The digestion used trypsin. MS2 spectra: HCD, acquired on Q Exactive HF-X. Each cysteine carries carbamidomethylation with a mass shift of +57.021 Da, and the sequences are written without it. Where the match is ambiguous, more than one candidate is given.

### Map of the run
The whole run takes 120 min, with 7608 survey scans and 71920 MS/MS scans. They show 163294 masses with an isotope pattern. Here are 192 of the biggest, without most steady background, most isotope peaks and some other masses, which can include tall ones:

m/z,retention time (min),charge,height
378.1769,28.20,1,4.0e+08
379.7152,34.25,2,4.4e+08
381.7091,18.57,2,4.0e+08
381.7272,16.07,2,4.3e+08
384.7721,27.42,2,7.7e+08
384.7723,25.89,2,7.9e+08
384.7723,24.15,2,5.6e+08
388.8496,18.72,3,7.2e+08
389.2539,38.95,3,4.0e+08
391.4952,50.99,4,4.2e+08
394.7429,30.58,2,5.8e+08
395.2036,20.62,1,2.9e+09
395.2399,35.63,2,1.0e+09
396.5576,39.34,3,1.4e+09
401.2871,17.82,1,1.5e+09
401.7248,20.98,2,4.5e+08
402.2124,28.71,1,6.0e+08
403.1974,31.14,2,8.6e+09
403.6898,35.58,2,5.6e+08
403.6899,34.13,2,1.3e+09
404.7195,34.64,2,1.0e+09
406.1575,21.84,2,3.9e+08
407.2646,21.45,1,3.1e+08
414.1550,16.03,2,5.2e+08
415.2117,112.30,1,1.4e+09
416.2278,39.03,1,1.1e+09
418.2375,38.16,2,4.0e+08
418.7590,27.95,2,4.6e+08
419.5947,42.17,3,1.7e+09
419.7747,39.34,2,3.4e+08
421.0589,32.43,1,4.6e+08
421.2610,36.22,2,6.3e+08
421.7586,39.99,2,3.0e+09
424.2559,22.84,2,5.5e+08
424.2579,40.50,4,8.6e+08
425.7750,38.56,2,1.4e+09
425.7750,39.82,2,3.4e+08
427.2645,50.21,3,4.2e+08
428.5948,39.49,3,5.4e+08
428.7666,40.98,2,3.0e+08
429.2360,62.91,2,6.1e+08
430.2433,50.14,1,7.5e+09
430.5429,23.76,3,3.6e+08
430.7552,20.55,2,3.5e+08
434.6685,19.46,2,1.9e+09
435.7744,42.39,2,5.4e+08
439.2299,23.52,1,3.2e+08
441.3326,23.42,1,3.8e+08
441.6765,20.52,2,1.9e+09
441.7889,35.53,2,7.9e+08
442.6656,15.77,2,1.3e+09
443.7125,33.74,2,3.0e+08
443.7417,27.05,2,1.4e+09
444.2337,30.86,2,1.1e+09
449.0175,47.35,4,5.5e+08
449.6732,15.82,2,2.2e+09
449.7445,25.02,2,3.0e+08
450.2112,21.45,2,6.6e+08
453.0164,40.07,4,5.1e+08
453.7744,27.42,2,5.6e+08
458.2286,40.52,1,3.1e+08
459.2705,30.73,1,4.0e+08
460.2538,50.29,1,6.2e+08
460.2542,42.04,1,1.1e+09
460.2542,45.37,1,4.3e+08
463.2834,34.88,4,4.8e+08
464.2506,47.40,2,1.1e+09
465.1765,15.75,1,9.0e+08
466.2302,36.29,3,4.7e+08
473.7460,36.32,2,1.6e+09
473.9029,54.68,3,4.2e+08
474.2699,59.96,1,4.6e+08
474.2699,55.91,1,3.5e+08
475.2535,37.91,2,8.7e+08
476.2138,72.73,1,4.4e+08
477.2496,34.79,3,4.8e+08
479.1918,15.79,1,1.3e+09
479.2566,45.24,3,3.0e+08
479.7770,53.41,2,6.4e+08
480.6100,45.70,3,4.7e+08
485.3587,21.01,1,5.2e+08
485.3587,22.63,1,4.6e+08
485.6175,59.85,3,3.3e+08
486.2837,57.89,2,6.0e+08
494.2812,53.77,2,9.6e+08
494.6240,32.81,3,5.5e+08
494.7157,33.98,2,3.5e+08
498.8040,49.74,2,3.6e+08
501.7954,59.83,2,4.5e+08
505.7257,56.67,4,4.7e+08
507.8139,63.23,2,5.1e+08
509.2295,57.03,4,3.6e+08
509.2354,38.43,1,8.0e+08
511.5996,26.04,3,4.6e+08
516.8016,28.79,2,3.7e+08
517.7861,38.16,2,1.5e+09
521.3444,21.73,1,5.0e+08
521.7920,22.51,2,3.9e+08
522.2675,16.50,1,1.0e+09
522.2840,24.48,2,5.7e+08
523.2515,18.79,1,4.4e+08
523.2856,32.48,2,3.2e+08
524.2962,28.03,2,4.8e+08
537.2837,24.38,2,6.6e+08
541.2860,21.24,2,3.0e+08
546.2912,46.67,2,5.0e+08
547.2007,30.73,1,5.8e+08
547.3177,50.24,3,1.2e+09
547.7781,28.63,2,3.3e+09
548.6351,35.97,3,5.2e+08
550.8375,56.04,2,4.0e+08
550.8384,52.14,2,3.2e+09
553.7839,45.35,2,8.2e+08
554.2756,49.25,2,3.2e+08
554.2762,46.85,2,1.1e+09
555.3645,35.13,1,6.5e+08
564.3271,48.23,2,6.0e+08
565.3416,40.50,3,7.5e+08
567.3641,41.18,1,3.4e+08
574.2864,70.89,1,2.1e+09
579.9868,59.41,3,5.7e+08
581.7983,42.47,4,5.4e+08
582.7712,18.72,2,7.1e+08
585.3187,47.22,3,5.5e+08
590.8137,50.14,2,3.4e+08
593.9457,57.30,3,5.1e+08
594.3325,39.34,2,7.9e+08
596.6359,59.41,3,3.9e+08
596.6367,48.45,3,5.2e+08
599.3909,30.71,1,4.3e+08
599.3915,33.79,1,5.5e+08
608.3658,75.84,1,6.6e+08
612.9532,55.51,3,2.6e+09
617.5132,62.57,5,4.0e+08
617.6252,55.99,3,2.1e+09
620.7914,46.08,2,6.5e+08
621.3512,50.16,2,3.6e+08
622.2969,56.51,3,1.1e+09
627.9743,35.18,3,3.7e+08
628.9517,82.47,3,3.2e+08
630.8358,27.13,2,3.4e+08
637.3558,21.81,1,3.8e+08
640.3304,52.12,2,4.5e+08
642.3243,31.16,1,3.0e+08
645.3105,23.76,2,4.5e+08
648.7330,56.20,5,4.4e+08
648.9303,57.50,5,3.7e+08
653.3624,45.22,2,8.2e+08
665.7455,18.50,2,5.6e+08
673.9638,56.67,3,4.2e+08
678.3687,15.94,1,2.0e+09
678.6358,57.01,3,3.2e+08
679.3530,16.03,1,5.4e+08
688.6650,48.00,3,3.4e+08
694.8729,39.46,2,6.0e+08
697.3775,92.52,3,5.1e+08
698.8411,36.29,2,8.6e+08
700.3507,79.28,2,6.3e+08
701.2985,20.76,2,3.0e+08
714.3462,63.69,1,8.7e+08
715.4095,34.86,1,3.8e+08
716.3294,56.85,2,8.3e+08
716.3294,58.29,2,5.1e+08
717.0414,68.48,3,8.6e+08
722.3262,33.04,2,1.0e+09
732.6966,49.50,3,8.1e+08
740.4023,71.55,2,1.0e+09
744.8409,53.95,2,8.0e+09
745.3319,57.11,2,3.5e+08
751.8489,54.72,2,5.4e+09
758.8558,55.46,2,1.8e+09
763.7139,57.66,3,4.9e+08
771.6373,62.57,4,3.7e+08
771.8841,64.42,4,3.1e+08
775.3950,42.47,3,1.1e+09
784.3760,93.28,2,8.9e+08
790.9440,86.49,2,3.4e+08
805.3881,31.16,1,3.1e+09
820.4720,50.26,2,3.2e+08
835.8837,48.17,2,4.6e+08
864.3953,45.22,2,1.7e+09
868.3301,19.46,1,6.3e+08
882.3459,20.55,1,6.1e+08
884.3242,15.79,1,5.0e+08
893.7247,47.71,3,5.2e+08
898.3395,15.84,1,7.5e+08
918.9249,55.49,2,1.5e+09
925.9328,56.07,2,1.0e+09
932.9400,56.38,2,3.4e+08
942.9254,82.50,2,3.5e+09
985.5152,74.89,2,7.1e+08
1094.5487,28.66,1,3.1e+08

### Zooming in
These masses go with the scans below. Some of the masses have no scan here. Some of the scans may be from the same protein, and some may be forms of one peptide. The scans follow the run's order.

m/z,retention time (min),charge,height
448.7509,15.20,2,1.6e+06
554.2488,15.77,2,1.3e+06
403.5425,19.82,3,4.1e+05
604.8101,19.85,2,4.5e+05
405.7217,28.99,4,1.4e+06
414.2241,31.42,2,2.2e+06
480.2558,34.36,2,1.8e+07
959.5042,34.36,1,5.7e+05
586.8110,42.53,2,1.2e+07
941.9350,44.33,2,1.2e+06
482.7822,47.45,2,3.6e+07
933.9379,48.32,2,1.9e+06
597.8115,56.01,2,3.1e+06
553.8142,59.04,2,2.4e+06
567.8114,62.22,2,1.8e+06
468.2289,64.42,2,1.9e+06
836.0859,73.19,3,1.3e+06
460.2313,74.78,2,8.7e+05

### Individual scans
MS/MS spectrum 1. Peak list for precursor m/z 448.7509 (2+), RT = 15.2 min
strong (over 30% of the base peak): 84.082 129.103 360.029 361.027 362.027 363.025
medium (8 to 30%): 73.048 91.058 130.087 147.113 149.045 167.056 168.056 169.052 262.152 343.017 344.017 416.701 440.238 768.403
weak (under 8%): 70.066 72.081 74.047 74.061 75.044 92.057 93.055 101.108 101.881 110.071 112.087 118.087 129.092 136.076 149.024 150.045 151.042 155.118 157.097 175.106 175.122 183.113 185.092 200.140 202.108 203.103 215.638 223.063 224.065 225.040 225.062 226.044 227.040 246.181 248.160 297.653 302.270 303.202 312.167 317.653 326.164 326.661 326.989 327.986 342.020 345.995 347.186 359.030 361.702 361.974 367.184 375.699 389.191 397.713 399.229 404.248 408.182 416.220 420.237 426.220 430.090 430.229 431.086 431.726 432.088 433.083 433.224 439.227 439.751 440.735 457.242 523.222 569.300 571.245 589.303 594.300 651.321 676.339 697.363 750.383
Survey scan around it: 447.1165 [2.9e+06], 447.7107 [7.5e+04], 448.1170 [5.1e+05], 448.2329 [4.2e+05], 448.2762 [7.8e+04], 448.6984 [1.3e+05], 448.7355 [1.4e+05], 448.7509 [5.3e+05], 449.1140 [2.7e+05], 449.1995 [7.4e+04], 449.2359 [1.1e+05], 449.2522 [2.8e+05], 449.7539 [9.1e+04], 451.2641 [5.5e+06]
Match: KAQEHGVK
Posterior probability: 99%
Fragment matches: 72.081 (V immonium) | 84.082 (K-NH3 immonium) | 101.108 (a1) | 110.071 (H immonium) | 129.103 (y1-H2O) | 130.087 (y1-NH3) | 147.113 (y1) | 183.113 (b2-NH3) | 200.140 (b2) | 246.181 (y2) | 297.653 (b5++) | 303.202 (y3) | 317.653 (b6-NH3++) | 326.164 (b6++) | 367.184 (b7-NH3++) | 375.699 (b7++) | 439.227 (b4-H2O) | 440.238 (prec-NH3++) | 457.242 (b4) | 569.300 (y5) | 594.300 (b5) | 651.321 (b6) | 697.363 (y6) | 750.383 (b7) | 768.403 (y7)

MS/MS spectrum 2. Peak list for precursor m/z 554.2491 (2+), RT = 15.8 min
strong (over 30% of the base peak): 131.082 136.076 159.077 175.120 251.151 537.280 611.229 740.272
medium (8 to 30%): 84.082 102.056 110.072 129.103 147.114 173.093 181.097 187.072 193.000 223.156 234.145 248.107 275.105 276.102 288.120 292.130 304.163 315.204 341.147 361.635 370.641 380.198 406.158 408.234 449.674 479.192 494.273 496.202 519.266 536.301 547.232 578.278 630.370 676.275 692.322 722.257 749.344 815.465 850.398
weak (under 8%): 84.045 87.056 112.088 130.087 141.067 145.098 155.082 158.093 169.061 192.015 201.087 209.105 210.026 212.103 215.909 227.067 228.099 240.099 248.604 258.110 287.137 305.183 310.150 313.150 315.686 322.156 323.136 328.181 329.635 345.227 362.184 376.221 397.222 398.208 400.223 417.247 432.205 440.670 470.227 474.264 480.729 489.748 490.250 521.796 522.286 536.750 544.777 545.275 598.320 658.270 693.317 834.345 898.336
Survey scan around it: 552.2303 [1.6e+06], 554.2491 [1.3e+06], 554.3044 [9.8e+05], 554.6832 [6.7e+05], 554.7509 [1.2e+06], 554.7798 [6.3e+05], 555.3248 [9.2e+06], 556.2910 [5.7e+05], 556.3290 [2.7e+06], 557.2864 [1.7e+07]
Match: EGATGNSDAASK
Posterior probability: 99%
Fragment matches: 84.045 (E-H2O immonium) | 84.082 (K-NH3 immonium) | 87.056 (N immonium) | 102.056 (a1) | 129.103 (y1-H2O) | 130.087 (y1-NH3) | 147.114 (y1) | 159.077 (a2) | 169.061 (b2-H2O) | 187.072 (b2) | 234.145 (y2) | 240.099 (b3-H2O) | 258.110 (b3) | 305.183 (y3) | 341.147 (b4-H2O) | 376.221 (y4) | 480.729 (y11-H2O++) | 578.278 (y6) | 692.322 (y7) | 749.344 (y8) | 850.398 (y9)

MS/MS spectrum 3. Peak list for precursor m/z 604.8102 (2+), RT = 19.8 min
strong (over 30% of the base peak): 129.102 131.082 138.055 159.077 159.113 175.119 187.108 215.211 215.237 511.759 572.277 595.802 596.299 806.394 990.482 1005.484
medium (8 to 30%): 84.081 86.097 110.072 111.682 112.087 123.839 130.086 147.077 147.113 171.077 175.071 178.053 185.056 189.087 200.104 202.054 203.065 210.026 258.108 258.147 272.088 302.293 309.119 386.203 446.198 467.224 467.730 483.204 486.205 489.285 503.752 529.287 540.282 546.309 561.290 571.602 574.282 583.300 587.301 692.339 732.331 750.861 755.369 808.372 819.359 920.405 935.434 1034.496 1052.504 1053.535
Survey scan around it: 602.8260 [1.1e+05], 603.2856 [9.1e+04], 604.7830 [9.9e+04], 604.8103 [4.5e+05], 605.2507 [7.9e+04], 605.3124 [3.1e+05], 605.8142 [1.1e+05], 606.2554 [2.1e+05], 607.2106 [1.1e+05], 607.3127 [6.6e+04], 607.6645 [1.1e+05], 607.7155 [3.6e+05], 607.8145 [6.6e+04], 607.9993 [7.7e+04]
Match: SVAQNYGTGRR
Posterior probability: 95%
Fragment matches: 112.087 (R-NH3 immonium) | 159.113 (a2) | 175.119 (y1) | 187.108 (b2) | 258.147 (b3) | 386.203 (b4) | 467.730 (y8-NH3++) | 489.285 (y4) | 511.759 (y9++) | 529.287 (y5-NH3) | 546.309 (y5) | 561.290 (y10++) | 595.802 (prec-H2O++) | 596.299 (prec-NH3++) | 692.339 (y6-NH3) | 806.394 (y7-NH3) | 1005.484 (y9-NH3) | 1034.496 (b10)

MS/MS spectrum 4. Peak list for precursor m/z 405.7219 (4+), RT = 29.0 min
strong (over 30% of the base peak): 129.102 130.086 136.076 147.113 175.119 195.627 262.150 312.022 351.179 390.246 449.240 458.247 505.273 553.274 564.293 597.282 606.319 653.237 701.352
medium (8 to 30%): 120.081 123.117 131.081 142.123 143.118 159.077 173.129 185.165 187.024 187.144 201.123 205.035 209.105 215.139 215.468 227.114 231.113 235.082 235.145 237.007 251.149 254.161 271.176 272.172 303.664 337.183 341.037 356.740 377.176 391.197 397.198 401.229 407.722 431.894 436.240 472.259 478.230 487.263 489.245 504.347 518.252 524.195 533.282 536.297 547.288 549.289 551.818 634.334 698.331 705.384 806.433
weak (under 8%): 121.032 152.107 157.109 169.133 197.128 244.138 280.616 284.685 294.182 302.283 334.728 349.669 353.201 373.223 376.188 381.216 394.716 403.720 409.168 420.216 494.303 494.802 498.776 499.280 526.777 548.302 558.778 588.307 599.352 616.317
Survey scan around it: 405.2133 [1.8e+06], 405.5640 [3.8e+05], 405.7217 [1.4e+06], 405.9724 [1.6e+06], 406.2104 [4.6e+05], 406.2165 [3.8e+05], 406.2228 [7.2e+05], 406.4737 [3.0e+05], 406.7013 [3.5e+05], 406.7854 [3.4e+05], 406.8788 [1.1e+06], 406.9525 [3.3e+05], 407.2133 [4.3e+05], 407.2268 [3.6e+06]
Match: RPFYHLTVSD(me)SRK
Posterior probability: 70%
Alternative assignments: RPFYHLTVSDSR(me)K 30%
Localization is not certain.
Fragment matches (first sequence): 120.081 (F immonium) | 129.102 (y1-H2O) | 130.086 (y1-NH3) | 136.076 (Y immonium) | 147.113 (y1) | 195.627 (y3++) | 254.161 (b2) | 303.664 (y5++) | 351.179 (b5++) | 353.201 (y6++) | 373.223 (y3-NH3) | 390.246 (y3) | 394.716 (y7-H2O++) | 401.229 (b3) | 403.720 (y7++) | 407.722 (b6++) | 449.240 (b7-H2O++) | 458.247 (b7++) | 498.776 (b8-H2O++) | 499.280 (b8-H2O++ 13C) | 536.297 (a4) | 564.293 (b4) | 588.307 (y5-H2O) | 606.319 (y5) | 701.352 (b5) | 705.384 (y6) | 806.433 (y7)

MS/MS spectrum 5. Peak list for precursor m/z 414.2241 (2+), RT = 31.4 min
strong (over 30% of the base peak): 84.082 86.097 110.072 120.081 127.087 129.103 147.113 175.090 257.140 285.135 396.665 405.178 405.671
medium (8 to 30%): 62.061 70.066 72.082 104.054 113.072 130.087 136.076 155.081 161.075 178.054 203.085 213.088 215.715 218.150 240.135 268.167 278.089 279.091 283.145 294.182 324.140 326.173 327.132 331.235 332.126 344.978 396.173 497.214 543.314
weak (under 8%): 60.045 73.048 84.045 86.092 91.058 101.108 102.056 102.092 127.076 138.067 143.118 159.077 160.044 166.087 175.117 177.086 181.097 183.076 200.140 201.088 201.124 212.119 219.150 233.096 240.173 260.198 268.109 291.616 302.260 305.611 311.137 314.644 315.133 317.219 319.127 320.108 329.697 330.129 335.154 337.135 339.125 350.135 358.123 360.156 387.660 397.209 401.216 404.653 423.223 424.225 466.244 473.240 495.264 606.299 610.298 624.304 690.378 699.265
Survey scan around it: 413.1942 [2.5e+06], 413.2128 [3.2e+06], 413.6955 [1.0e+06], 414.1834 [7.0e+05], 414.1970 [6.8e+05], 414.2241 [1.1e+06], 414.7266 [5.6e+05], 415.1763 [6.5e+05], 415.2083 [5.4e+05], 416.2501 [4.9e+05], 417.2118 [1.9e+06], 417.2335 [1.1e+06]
Match: HFDPALK
Posterior probability: 95%
Fragment matches: 70.066 (P immonium) | 84.082 (K-NH3 immonium) | 86.097 (L/I immonium) | 101.108 (K immonium) | 110.072 (H immonium) | 120.081 (F immonium) | 129.103 (y1-H2O) | 130.087 (y1-NH3) | 147.113 (y1) | 257.140 (a2) | 260.198 (y2) | 285.135 (b2) | 331.235 (y3) | 360.156 (FDP internal) | 397.209 (DPAL internal) | 497.214 (b4) | 543.314 (y5) | 690.378 (y6)

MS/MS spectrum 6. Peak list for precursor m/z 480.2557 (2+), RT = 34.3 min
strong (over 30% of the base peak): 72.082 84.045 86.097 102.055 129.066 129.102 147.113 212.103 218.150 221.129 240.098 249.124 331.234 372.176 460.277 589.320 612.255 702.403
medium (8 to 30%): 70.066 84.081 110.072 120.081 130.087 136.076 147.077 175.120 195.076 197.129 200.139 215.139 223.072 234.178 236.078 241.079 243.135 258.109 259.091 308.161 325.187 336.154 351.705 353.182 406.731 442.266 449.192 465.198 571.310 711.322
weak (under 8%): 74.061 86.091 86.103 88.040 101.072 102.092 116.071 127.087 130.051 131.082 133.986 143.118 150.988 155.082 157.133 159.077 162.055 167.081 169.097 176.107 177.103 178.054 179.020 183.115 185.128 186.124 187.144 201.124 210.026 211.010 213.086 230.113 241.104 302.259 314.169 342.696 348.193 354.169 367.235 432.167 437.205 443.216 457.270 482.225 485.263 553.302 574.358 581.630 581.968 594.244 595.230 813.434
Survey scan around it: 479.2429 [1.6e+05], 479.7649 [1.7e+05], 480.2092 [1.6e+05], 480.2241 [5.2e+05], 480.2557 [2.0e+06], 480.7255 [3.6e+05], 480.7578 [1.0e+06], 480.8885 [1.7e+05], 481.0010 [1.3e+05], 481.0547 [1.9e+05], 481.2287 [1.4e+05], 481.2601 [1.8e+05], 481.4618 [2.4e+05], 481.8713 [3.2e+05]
Match: EQLEEIAK
Posterior probability: 99%
Fragment matches: 84.045 (E-H2O immonium) | 84.081 (K-NH3 immonium) | 86.097 (L/I immonium) | 101.072 (Q immonium) | 102.055 (a1) | 129.102 (y1-H2O) | 130.087 (y1-NH3) | 147.113 (y1) | 157.133 (IA-CO internal) | 185.128 (IA internal) | 200.139 (y2-H2O) | 201.124 (y2-NH3) | 215.139 (LE-CO internal) | 218.150 (y2) | 230.113 (a2) | 240.098 (b2-H2O) | 243.135 (LE internal) | 258.109 (b2) | 259.091 (EE internal) | 314.169 (EIA internal) | 331.234 (y3) | 342.696 (y6-H2O++) | 351.705 (y6++) | 353.182 (b3-H2O) | 354.169 (b3-NH3) | 372.176 (LEE internal) | 406.731 (y7-H2O++) | 442.266 (y4-H2O) | 443.216 (EEIA internal) | 460.277 (y4) | 482.225 (b4-H2O) | 485.263 (LEEI internal) | 571.310 (y5-H2O) | 589.320 (y5) | 612.255 (b5-NH3) | 702.403 (y6) | 813.434 (y7-NH3)

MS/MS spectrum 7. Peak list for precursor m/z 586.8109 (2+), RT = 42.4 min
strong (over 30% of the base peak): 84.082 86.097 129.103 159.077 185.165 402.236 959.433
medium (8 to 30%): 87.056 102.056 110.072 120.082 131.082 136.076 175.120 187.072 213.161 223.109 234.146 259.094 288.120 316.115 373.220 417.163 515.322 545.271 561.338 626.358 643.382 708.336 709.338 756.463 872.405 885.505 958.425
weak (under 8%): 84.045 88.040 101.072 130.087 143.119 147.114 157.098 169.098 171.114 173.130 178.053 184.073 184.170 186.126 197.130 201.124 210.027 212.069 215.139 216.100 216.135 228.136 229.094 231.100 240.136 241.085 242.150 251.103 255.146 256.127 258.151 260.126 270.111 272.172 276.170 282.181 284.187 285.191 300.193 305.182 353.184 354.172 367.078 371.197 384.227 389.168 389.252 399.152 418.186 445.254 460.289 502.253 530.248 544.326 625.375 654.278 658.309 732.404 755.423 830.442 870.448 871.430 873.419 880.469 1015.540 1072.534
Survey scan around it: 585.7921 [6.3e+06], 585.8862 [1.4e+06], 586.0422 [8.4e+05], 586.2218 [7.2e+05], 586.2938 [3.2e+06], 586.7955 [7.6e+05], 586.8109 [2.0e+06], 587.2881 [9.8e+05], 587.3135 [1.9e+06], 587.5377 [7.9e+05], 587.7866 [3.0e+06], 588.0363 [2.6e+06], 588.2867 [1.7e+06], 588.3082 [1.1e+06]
Match: SAAYHQLVQR
Posterior probability: 30%
Fragment matches: 84.045 (Q-NH3 immonium) | 86.097 (L/I immonium) | 101.072 (Q immonium) | 110.072 (H immonium) | 131.082 (a2) | 136.076 (Y immonium) | 159.077 (b2) | 175.120 (y1) | 515.322 (y4) | 626.358 (y5-NH3) | 643.382 (y5) | 870.448 (b8)

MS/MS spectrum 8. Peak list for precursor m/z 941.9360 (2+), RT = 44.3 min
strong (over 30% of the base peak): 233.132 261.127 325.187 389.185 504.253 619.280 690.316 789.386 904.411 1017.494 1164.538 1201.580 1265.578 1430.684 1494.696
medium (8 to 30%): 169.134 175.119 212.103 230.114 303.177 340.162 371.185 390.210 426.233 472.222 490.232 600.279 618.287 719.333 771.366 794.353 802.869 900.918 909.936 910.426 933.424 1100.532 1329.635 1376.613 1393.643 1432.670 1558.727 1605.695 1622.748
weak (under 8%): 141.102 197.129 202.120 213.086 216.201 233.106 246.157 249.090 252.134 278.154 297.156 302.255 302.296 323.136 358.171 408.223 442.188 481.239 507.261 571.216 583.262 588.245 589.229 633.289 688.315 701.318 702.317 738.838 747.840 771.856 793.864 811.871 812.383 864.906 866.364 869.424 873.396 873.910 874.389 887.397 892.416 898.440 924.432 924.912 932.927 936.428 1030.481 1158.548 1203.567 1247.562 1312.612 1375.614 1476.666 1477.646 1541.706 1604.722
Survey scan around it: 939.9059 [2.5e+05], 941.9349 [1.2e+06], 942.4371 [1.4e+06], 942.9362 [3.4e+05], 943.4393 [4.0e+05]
Match: M(ox)IQTQTM(ox)LDVADNSGAR
Posterior probability: 99%
Fragment matches: 175.119 (y1) | 197.129 (b2-CH4SO) | 202.120 (QT-CO internal) | 212.103 (QT-H2O internal) | 230.114 (QT internal) | 233.132 (a2) | 246.157 (y2) | 249.090 (TM(ox) internal) | 261.127 (b2) | 303.177 (y3) | 325.187 (b3-CH4SO) | 340.162 (QTQ-H2O internal) | 358.171 (QTQ internal) | 389.185 (b3) | 390.210 (y4) | 426.233 (b4-CH4SO) | 472.222 (b4-H2O) | 490.232 (b4) | 504.253 (y5) | 600.279 (b5-H2O) | 618.287 (b5) | 619.280 (y6) | 633.289 (y12++) | 688.315 (y13-H2O++) | 690.316 (y7) | 702.317 (b6-NH3) | 719.333 (b6) | 738.838 (y14-H2O++) | 747.840 (y14++) | 771.366 (y8-H2O) | 789.386 (y8) | 802.869 (y15-H2O++) | 811.871 (y15++) | 904.411 (y9) | 909.936 (prec-CH4SO++) | 932.927 (prec-H2O++) | 933.424 (prec-NH3++) | 1017.494 (y10) | 1030.481 (b9-CH4SO) | 1100.532 (y11-CH4SO) | 1164.538 (y11) | 1201.580 (y12-CH4SO) | 1247.562 (b11-NH3) | 1265.578 (y12) | 1329.635 (y13-CH4SO) | 1375.614 (y13-H2O) | 1376.613 (y13-NH3) | 1393.643 (y13) | 1430.684 (y14-CH4SO) | 1476.666 (y14-H2O) | 1477.646 (y14-NH3) | 1494.696 (y14) | 1604.722 (y15-H2O) | 1622.748 (y15)

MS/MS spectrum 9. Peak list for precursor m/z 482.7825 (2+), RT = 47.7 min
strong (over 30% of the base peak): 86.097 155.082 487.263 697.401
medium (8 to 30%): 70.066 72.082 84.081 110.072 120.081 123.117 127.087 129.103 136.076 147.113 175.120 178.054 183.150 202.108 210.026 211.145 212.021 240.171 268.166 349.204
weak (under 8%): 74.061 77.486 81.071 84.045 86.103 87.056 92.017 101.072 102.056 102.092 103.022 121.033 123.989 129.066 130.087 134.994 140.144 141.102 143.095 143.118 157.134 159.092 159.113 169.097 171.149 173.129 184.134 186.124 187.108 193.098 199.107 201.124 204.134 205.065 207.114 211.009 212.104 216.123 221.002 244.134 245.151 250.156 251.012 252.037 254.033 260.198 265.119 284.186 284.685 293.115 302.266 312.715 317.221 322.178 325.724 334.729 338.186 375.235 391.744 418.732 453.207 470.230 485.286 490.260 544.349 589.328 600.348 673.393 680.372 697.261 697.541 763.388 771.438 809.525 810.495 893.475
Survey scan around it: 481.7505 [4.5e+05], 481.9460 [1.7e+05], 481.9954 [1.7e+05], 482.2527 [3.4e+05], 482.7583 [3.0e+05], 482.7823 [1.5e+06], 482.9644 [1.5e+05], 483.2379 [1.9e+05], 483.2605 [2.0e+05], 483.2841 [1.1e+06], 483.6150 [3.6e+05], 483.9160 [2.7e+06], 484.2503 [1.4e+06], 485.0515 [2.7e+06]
Match: GPIPLPTNR
Posterior probability: 98%
Fragment matches: 70.066 (P immonium) | 74.061 (T immonium) | 86.097 (L/I immonium) | 87.056 (N immonium) | 127.087 (a2) | 155.082 (b2) | 175.120 (y1) | 183.150 (PI-CO internal) | 199.107 (PT internal) | 211.145 (PI internal) | 240.171 (a3) | 244.134 (y4++) | 250.156 (b3-H2O) | 268.166 (b3) | 349.204 (y6++) | 487.263 (y4) | 600.348 (y5) | 680.372 (y6-NH3) | 697.401 (y6)

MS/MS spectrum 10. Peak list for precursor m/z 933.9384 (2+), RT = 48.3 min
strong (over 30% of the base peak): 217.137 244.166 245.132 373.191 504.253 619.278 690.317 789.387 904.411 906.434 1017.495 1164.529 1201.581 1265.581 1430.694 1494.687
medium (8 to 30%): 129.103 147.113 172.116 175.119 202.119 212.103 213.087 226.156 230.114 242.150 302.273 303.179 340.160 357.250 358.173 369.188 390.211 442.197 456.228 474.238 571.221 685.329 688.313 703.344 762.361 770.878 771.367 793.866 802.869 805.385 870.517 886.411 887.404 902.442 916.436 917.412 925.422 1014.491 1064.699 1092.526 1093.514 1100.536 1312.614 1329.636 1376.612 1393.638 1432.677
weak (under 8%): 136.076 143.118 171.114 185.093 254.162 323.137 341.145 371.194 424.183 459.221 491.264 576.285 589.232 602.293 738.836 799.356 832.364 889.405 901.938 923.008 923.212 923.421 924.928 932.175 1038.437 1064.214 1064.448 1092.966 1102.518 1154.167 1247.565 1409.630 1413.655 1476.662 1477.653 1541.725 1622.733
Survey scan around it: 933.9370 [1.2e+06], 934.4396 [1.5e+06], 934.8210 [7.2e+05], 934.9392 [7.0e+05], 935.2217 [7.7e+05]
Compared with scan 8, the neutral mass is about 16.00 Da lighter. Shared peaks include scan 8's y8, y9, y10, y11, y12, y13, y14 and y15. Shifted by that mass: that scan's b2 to 245.132, b3 to 373.191, b4 to 474.238, b5 to 602.293, b6 to 703.344.
Match: MIQTQTM(ox)LDVADNSGAR
Posterior probability: 99%
Fragment matches: 143.118 (VA-CO internal) | 171.114 (VA internal) | 175.119 (y1) | 202.119 (QT-CO internal) | 212.103 (QT-H2O internal) | 217.137 (a2) | 230.114 (QT internal) | 242.150 (IQ internal) | 245.132 (b2) | 303.179 (y3) | 340.160 (QTQ-H2O internal) | 358.173 (QTQ internal) | 373.191 (b3) | 390.211 (y4) | 456.228 (b4-H2O) | 459.221 (QTQT internal) | 474.238 (b4) | 504.253 (y5) | 602.293 (b5) | 619.278 (y6) | 685.329 (b6-H2O) | 688.313 (y13-H2O++) | 690.317 (y7) | 703.344 (b6) | 738.836 (y14-H2O++) | 771.367 (y8-H2O) | 789.387 (y8) | 802.869 (y15-H2O++) | 832.364 (b7-H2O) | 901.938 (prec-CH4SO++) | 902.442 (prec-CH4SO++ 13C) | 904.411 (y9) | 924.928 (prec-H2O++) | 925.422 (prec-NH3++) | 1014.491 (b9-CH4SO) | 1017.495 (y10) | 1100.536 (y11-CH4SO) | 1164.529 (y11) | 1201.581 (y12-CH4SO) | 1247.565 (y12-H2O) | 1265.581 (y12) | 1329.636 (y13-CH4SO) | 1376.612 (y13-NH3) | 1393.638 (y13) | 1430.694 (y14-CH4SO) | 1494.687 (y14) | 1622.733 (y15)

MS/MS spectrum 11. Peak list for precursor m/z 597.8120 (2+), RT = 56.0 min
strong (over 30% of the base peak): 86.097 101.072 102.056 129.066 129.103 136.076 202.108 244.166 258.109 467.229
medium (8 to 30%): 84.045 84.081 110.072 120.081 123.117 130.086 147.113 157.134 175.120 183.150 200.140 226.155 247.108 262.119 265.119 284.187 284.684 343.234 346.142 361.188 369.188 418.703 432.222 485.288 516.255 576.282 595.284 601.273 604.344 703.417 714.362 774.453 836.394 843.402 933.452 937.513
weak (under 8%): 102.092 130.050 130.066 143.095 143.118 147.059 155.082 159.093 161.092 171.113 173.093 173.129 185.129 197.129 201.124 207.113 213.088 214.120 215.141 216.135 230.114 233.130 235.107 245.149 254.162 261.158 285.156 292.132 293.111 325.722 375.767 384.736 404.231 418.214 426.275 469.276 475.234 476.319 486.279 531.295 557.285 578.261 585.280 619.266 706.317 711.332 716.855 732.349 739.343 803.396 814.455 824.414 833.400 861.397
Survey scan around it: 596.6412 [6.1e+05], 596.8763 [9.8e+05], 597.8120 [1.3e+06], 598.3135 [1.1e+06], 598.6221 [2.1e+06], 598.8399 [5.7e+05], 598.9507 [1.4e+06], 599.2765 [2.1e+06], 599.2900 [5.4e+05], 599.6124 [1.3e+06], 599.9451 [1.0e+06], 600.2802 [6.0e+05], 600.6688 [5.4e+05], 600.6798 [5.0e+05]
Match: GAEYAVNFVPK
Posterior probability: 99%
Fragment matches: 84.045 (E-H2O immonium) | 84.081 (K-NH3 immonium) | 101.072 (a2) | 102.056 (E immonium) | 120.081 (F immonium) | 129.066 (b2) | 129.103 (y1-H2O) | 130.086 (y1-NH3) | 136.076 (Y immonium) | 147.113 (y1) | 226.155 (y2-H2O) | 230.114 (a3) | 244.166 (y2) | 258.109 (b3) | 285.156 (AVN internal) | 343.234 (y3) | 361.188 (VNF internal) | 432.222 (AVNF internal) | 604.344 (y5) | 703.417 (y6) | 774.453 (y7) | 933.452 (b9-H2O) | 937.513 (y8)

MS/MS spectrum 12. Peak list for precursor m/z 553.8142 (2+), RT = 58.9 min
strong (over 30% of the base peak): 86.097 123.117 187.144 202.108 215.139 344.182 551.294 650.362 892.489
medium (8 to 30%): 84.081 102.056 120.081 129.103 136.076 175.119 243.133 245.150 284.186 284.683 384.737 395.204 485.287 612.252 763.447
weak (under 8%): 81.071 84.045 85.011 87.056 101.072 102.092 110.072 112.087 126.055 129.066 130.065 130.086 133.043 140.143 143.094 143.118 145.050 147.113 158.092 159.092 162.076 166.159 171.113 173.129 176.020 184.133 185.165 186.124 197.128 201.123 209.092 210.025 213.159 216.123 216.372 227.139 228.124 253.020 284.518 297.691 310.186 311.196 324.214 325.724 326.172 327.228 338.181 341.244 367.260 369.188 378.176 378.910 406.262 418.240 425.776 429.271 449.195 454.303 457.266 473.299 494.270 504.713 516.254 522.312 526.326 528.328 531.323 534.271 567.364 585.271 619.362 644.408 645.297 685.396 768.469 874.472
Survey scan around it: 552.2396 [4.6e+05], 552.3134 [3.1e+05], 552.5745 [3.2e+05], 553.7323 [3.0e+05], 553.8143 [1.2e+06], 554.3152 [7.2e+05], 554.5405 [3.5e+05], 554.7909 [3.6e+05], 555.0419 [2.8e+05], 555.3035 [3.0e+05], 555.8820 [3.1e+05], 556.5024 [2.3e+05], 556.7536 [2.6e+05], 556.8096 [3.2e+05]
Match: TLEIVGVGYR
Posterior probability: 99%
Fragment matches: 84.045 (E-H2O immonium) | 86.097 (L/I immonium) | 102.056 (E immonium) | 112.087 (R-NH3 immonium) | 136.076 (Y immonium) | 158.092 (y1-NH3) | 175.119 (y1) | 185.165 (IV-CO internal) | 187.144 (a2) | 197.128 (b2-H2O) | 213.159 (IV internal) | 215.139 (b2) | 243.133 (LE internal) | 326.172 (b3-H2O) | 338.181 (y2) | 344.182 (b3) | 378.176 (y3-NH3) | 395.204 (y3) | 429.271 (a4) | 457.266 (b4) | 494.270 (y4) | 534.271 (y5-NH3) | 551.294 (y5) | 650.362 (y6) | 763.447 (y7) | 874.472 (y8-H2O) | 892.489 (y8)

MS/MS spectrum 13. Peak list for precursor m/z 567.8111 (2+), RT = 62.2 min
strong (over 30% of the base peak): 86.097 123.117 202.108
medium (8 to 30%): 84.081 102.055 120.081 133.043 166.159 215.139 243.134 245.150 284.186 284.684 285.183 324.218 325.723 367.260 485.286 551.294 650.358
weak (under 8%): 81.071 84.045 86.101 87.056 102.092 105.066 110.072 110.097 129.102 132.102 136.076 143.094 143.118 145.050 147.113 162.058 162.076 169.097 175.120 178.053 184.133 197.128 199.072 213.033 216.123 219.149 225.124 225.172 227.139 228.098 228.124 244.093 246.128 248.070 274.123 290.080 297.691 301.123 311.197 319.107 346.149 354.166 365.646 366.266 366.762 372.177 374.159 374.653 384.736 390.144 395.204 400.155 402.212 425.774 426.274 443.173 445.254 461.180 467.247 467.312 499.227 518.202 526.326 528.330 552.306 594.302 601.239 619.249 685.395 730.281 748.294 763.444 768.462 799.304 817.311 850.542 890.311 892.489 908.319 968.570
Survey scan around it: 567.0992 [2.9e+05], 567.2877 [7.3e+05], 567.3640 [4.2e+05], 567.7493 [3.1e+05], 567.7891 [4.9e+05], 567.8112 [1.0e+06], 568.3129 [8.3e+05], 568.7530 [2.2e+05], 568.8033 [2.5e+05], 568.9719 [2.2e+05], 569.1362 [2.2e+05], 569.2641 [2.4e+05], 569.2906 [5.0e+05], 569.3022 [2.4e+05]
Relative to scan 12, the neutral mass is about 27.99 Da heavier. Recurring here: that scan's y1, y3, y5, y6, y7 and y8. Shifted by that mass: that scan's b2 to 243.134, b3 to 372.177.
Match: (fo)-TLEIVGVGYR
Posterior probability: 65%
Fragment matches: 84.045 (E-H2O immonium) | 86.097 (L/I immonium) | 102.055 (a1) | 136.076 (Y immonium) | 175.120 (y1) | 215.139 (a2) | 225.124 (b2-H2O) | 243.134 (b2) | 354.166 (b3-H2O) | 372.177 (b3) | 395.204 (y3) | 467.247 (b4-H2O) | 551.294 (y5) | 650.358 (y6) | 763.444 (y7) | 892.489 (y8)

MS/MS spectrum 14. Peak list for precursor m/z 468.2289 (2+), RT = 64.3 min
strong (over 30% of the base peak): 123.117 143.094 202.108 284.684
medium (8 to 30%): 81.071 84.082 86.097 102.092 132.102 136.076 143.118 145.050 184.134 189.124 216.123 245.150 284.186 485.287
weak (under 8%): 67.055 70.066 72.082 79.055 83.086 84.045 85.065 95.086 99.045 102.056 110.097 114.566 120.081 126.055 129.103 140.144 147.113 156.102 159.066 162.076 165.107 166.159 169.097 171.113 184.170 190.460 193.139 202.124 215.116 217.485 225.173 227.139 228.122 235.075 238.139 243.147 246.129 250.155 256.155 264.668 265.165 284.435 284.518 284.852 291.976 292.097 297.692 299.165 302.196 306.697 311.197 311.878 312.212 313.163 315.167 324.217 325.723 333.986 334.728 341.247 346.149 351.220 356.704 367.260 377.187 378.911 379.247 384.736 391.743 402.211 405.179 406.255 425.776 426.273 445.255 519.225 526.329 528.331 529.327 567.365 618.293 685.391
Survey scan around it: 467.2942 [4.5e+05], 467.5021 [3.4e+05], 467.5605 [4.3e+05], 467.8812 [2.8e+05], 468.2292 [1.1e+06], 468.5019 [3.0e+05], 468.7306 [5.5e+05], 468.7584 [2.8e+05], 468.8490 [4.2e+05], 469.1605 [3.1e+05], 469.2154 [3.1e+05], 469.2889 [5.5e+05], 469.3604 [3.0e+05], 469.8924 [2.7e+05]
Match: SM(ox)GLNVEGL
Posterior probability: 90%
Fragment matches: 72.082 (V immonium) | 84.045 (E-H2O immonium) | 86.097 (L/I immonium) | 102.056 (E immonium) | 132.102 (y1) | 171.113 (y2-H2O) | 189.124 (y2) | 235.075 (b2) | 292.097 (b3) | 377.187 (a4) | 405.179 (b4) | 519.225 (b5) | 618.293 (b6)

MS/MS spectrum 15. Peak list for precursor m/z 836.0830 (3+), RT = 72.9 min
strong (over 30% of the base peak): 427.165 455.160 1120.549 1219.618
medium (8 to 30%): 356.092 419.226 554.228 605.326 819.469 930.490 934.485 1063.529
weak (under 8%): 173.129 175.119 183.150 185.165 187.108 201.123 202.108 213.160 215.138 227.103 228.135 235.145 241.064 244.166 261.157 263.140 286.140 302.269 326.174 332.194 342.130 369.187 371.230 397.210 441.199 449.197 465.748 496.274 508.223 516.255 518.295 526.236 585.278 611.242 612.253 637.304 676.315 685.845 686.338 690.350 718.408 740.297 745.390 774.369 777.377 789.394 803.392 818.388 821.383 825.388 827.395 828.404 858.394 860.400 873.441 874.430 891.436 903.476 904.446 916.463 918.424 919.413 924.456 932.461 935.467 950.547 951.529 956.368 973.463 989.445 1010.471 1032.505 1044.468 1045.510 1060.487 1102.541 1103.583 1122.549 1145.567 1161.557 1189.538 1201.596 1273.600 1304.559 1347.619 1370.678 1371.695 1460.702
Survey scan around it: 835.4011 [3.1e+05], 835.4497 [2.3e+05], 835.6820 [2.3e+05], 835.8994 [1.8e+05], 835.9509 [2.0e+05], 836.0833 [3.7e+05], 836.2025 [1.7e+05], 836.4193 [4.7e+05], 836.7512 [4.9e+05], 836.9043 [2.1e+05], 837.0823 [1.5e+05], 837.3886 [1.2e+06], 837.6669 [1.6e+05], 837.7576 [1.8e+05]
Match: SLLKELGFTNVDEAEDGQDALNK
Posterior probability: 90%
Fragment matches: 173.129 (a2) | 201.123 (b2) | 261.157 (y2) | 371.230 (b7++) | 745.390 (y7) | 860.400 (y8) | 989.445 (y9) | 1060.487 (y10) | 1189.538 (y11) | 1201.596 (y22-NH3++) | 1304.559 (y12)

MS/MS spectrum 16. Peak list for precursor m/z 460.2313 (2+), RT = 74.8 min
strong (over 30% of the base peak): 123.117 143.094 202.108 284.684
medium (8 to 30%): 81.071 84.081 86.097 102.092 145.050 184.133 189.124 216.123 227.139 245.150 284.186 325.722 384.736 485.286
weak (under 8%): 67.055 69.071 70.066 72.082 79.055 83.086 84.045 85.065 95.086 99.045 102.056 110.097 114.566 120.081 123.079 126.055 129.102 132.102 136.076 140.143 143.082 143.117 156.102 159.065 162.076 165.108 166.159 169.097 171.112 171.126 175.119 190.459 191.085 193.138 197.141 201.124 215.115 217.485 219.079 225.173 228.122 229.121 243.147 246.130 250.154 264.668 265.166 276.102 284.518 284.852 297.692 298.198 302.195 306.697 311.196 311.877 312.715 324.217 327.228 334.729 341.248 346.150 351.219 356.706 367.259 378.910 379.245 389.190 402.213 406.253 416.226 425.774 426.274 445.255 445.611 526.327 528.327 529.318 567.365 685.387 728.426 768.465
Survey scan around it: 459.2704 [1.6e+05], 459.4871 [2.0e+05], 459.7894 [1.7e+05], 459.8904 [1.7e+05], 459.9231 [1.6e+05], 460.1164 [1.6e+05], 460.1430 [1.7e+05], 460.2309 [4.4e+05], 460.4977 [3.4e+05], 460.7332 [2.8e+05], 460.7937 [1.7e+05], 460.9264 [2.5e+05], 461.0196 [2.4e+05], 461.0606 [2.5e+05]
Relative to scan 14, this peptide measures about 16.00 Da lighter. Shared peaks include that scan's y1 and y2. Shifted by that mass: that scan's b2 to 219.079, b3 to 276.102, b4 to 389.190.
Match: SMGLNVEGL
Posterior probability: 90%
Fragment matches: 72.082 (V immonium) | 84.045 (E-H2O immonium) | 86.097 (L/I immonium) | 102.056 (E immonium) | 132.102 (y1) | 171.112 (y2-H2O) | 189.124 (y2) | 191.085 (a2) | 219.079 (b2) | 276.102 (b3) | 389.190 (b4)

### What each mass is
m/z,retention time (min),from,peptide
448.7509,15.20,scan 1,KAQEHGVK
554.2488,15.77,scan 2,EGATGNSDAASK
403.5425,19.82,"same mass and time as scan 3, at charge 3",SVAQNYGTGRR
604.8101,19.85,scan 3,SVAQNYGTGRR
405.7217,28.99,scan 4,RPFYHLTVSD(me)SRK (site uncertain)
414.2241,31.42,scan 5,HFDPALK
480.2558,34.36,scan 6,EQLEEIAK
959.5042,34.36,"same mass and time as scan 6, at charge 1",EQLEEIAK
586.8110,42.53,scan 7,SAAYHQLVQR (only a guess)
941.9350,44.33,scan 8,M(ox)IQTQTM(ox)LDVADNSGAR
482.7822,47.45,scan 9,GPIPLPTNR
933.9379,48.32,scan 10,MIQTQTM(ox)LDVADNSGAR
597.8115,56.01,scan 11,GAEYAVNFVPK
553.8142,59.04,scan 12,TLEIVGVGYR
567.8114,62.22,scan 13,(fo)-TLEIVGVGYR (uncertain)
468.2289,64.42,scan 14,SM(ox)GLNVEGL
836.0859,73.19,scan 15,SLLKELGFTNVDEAEDGQDALNK
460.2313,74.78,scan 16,SMGLNVEGL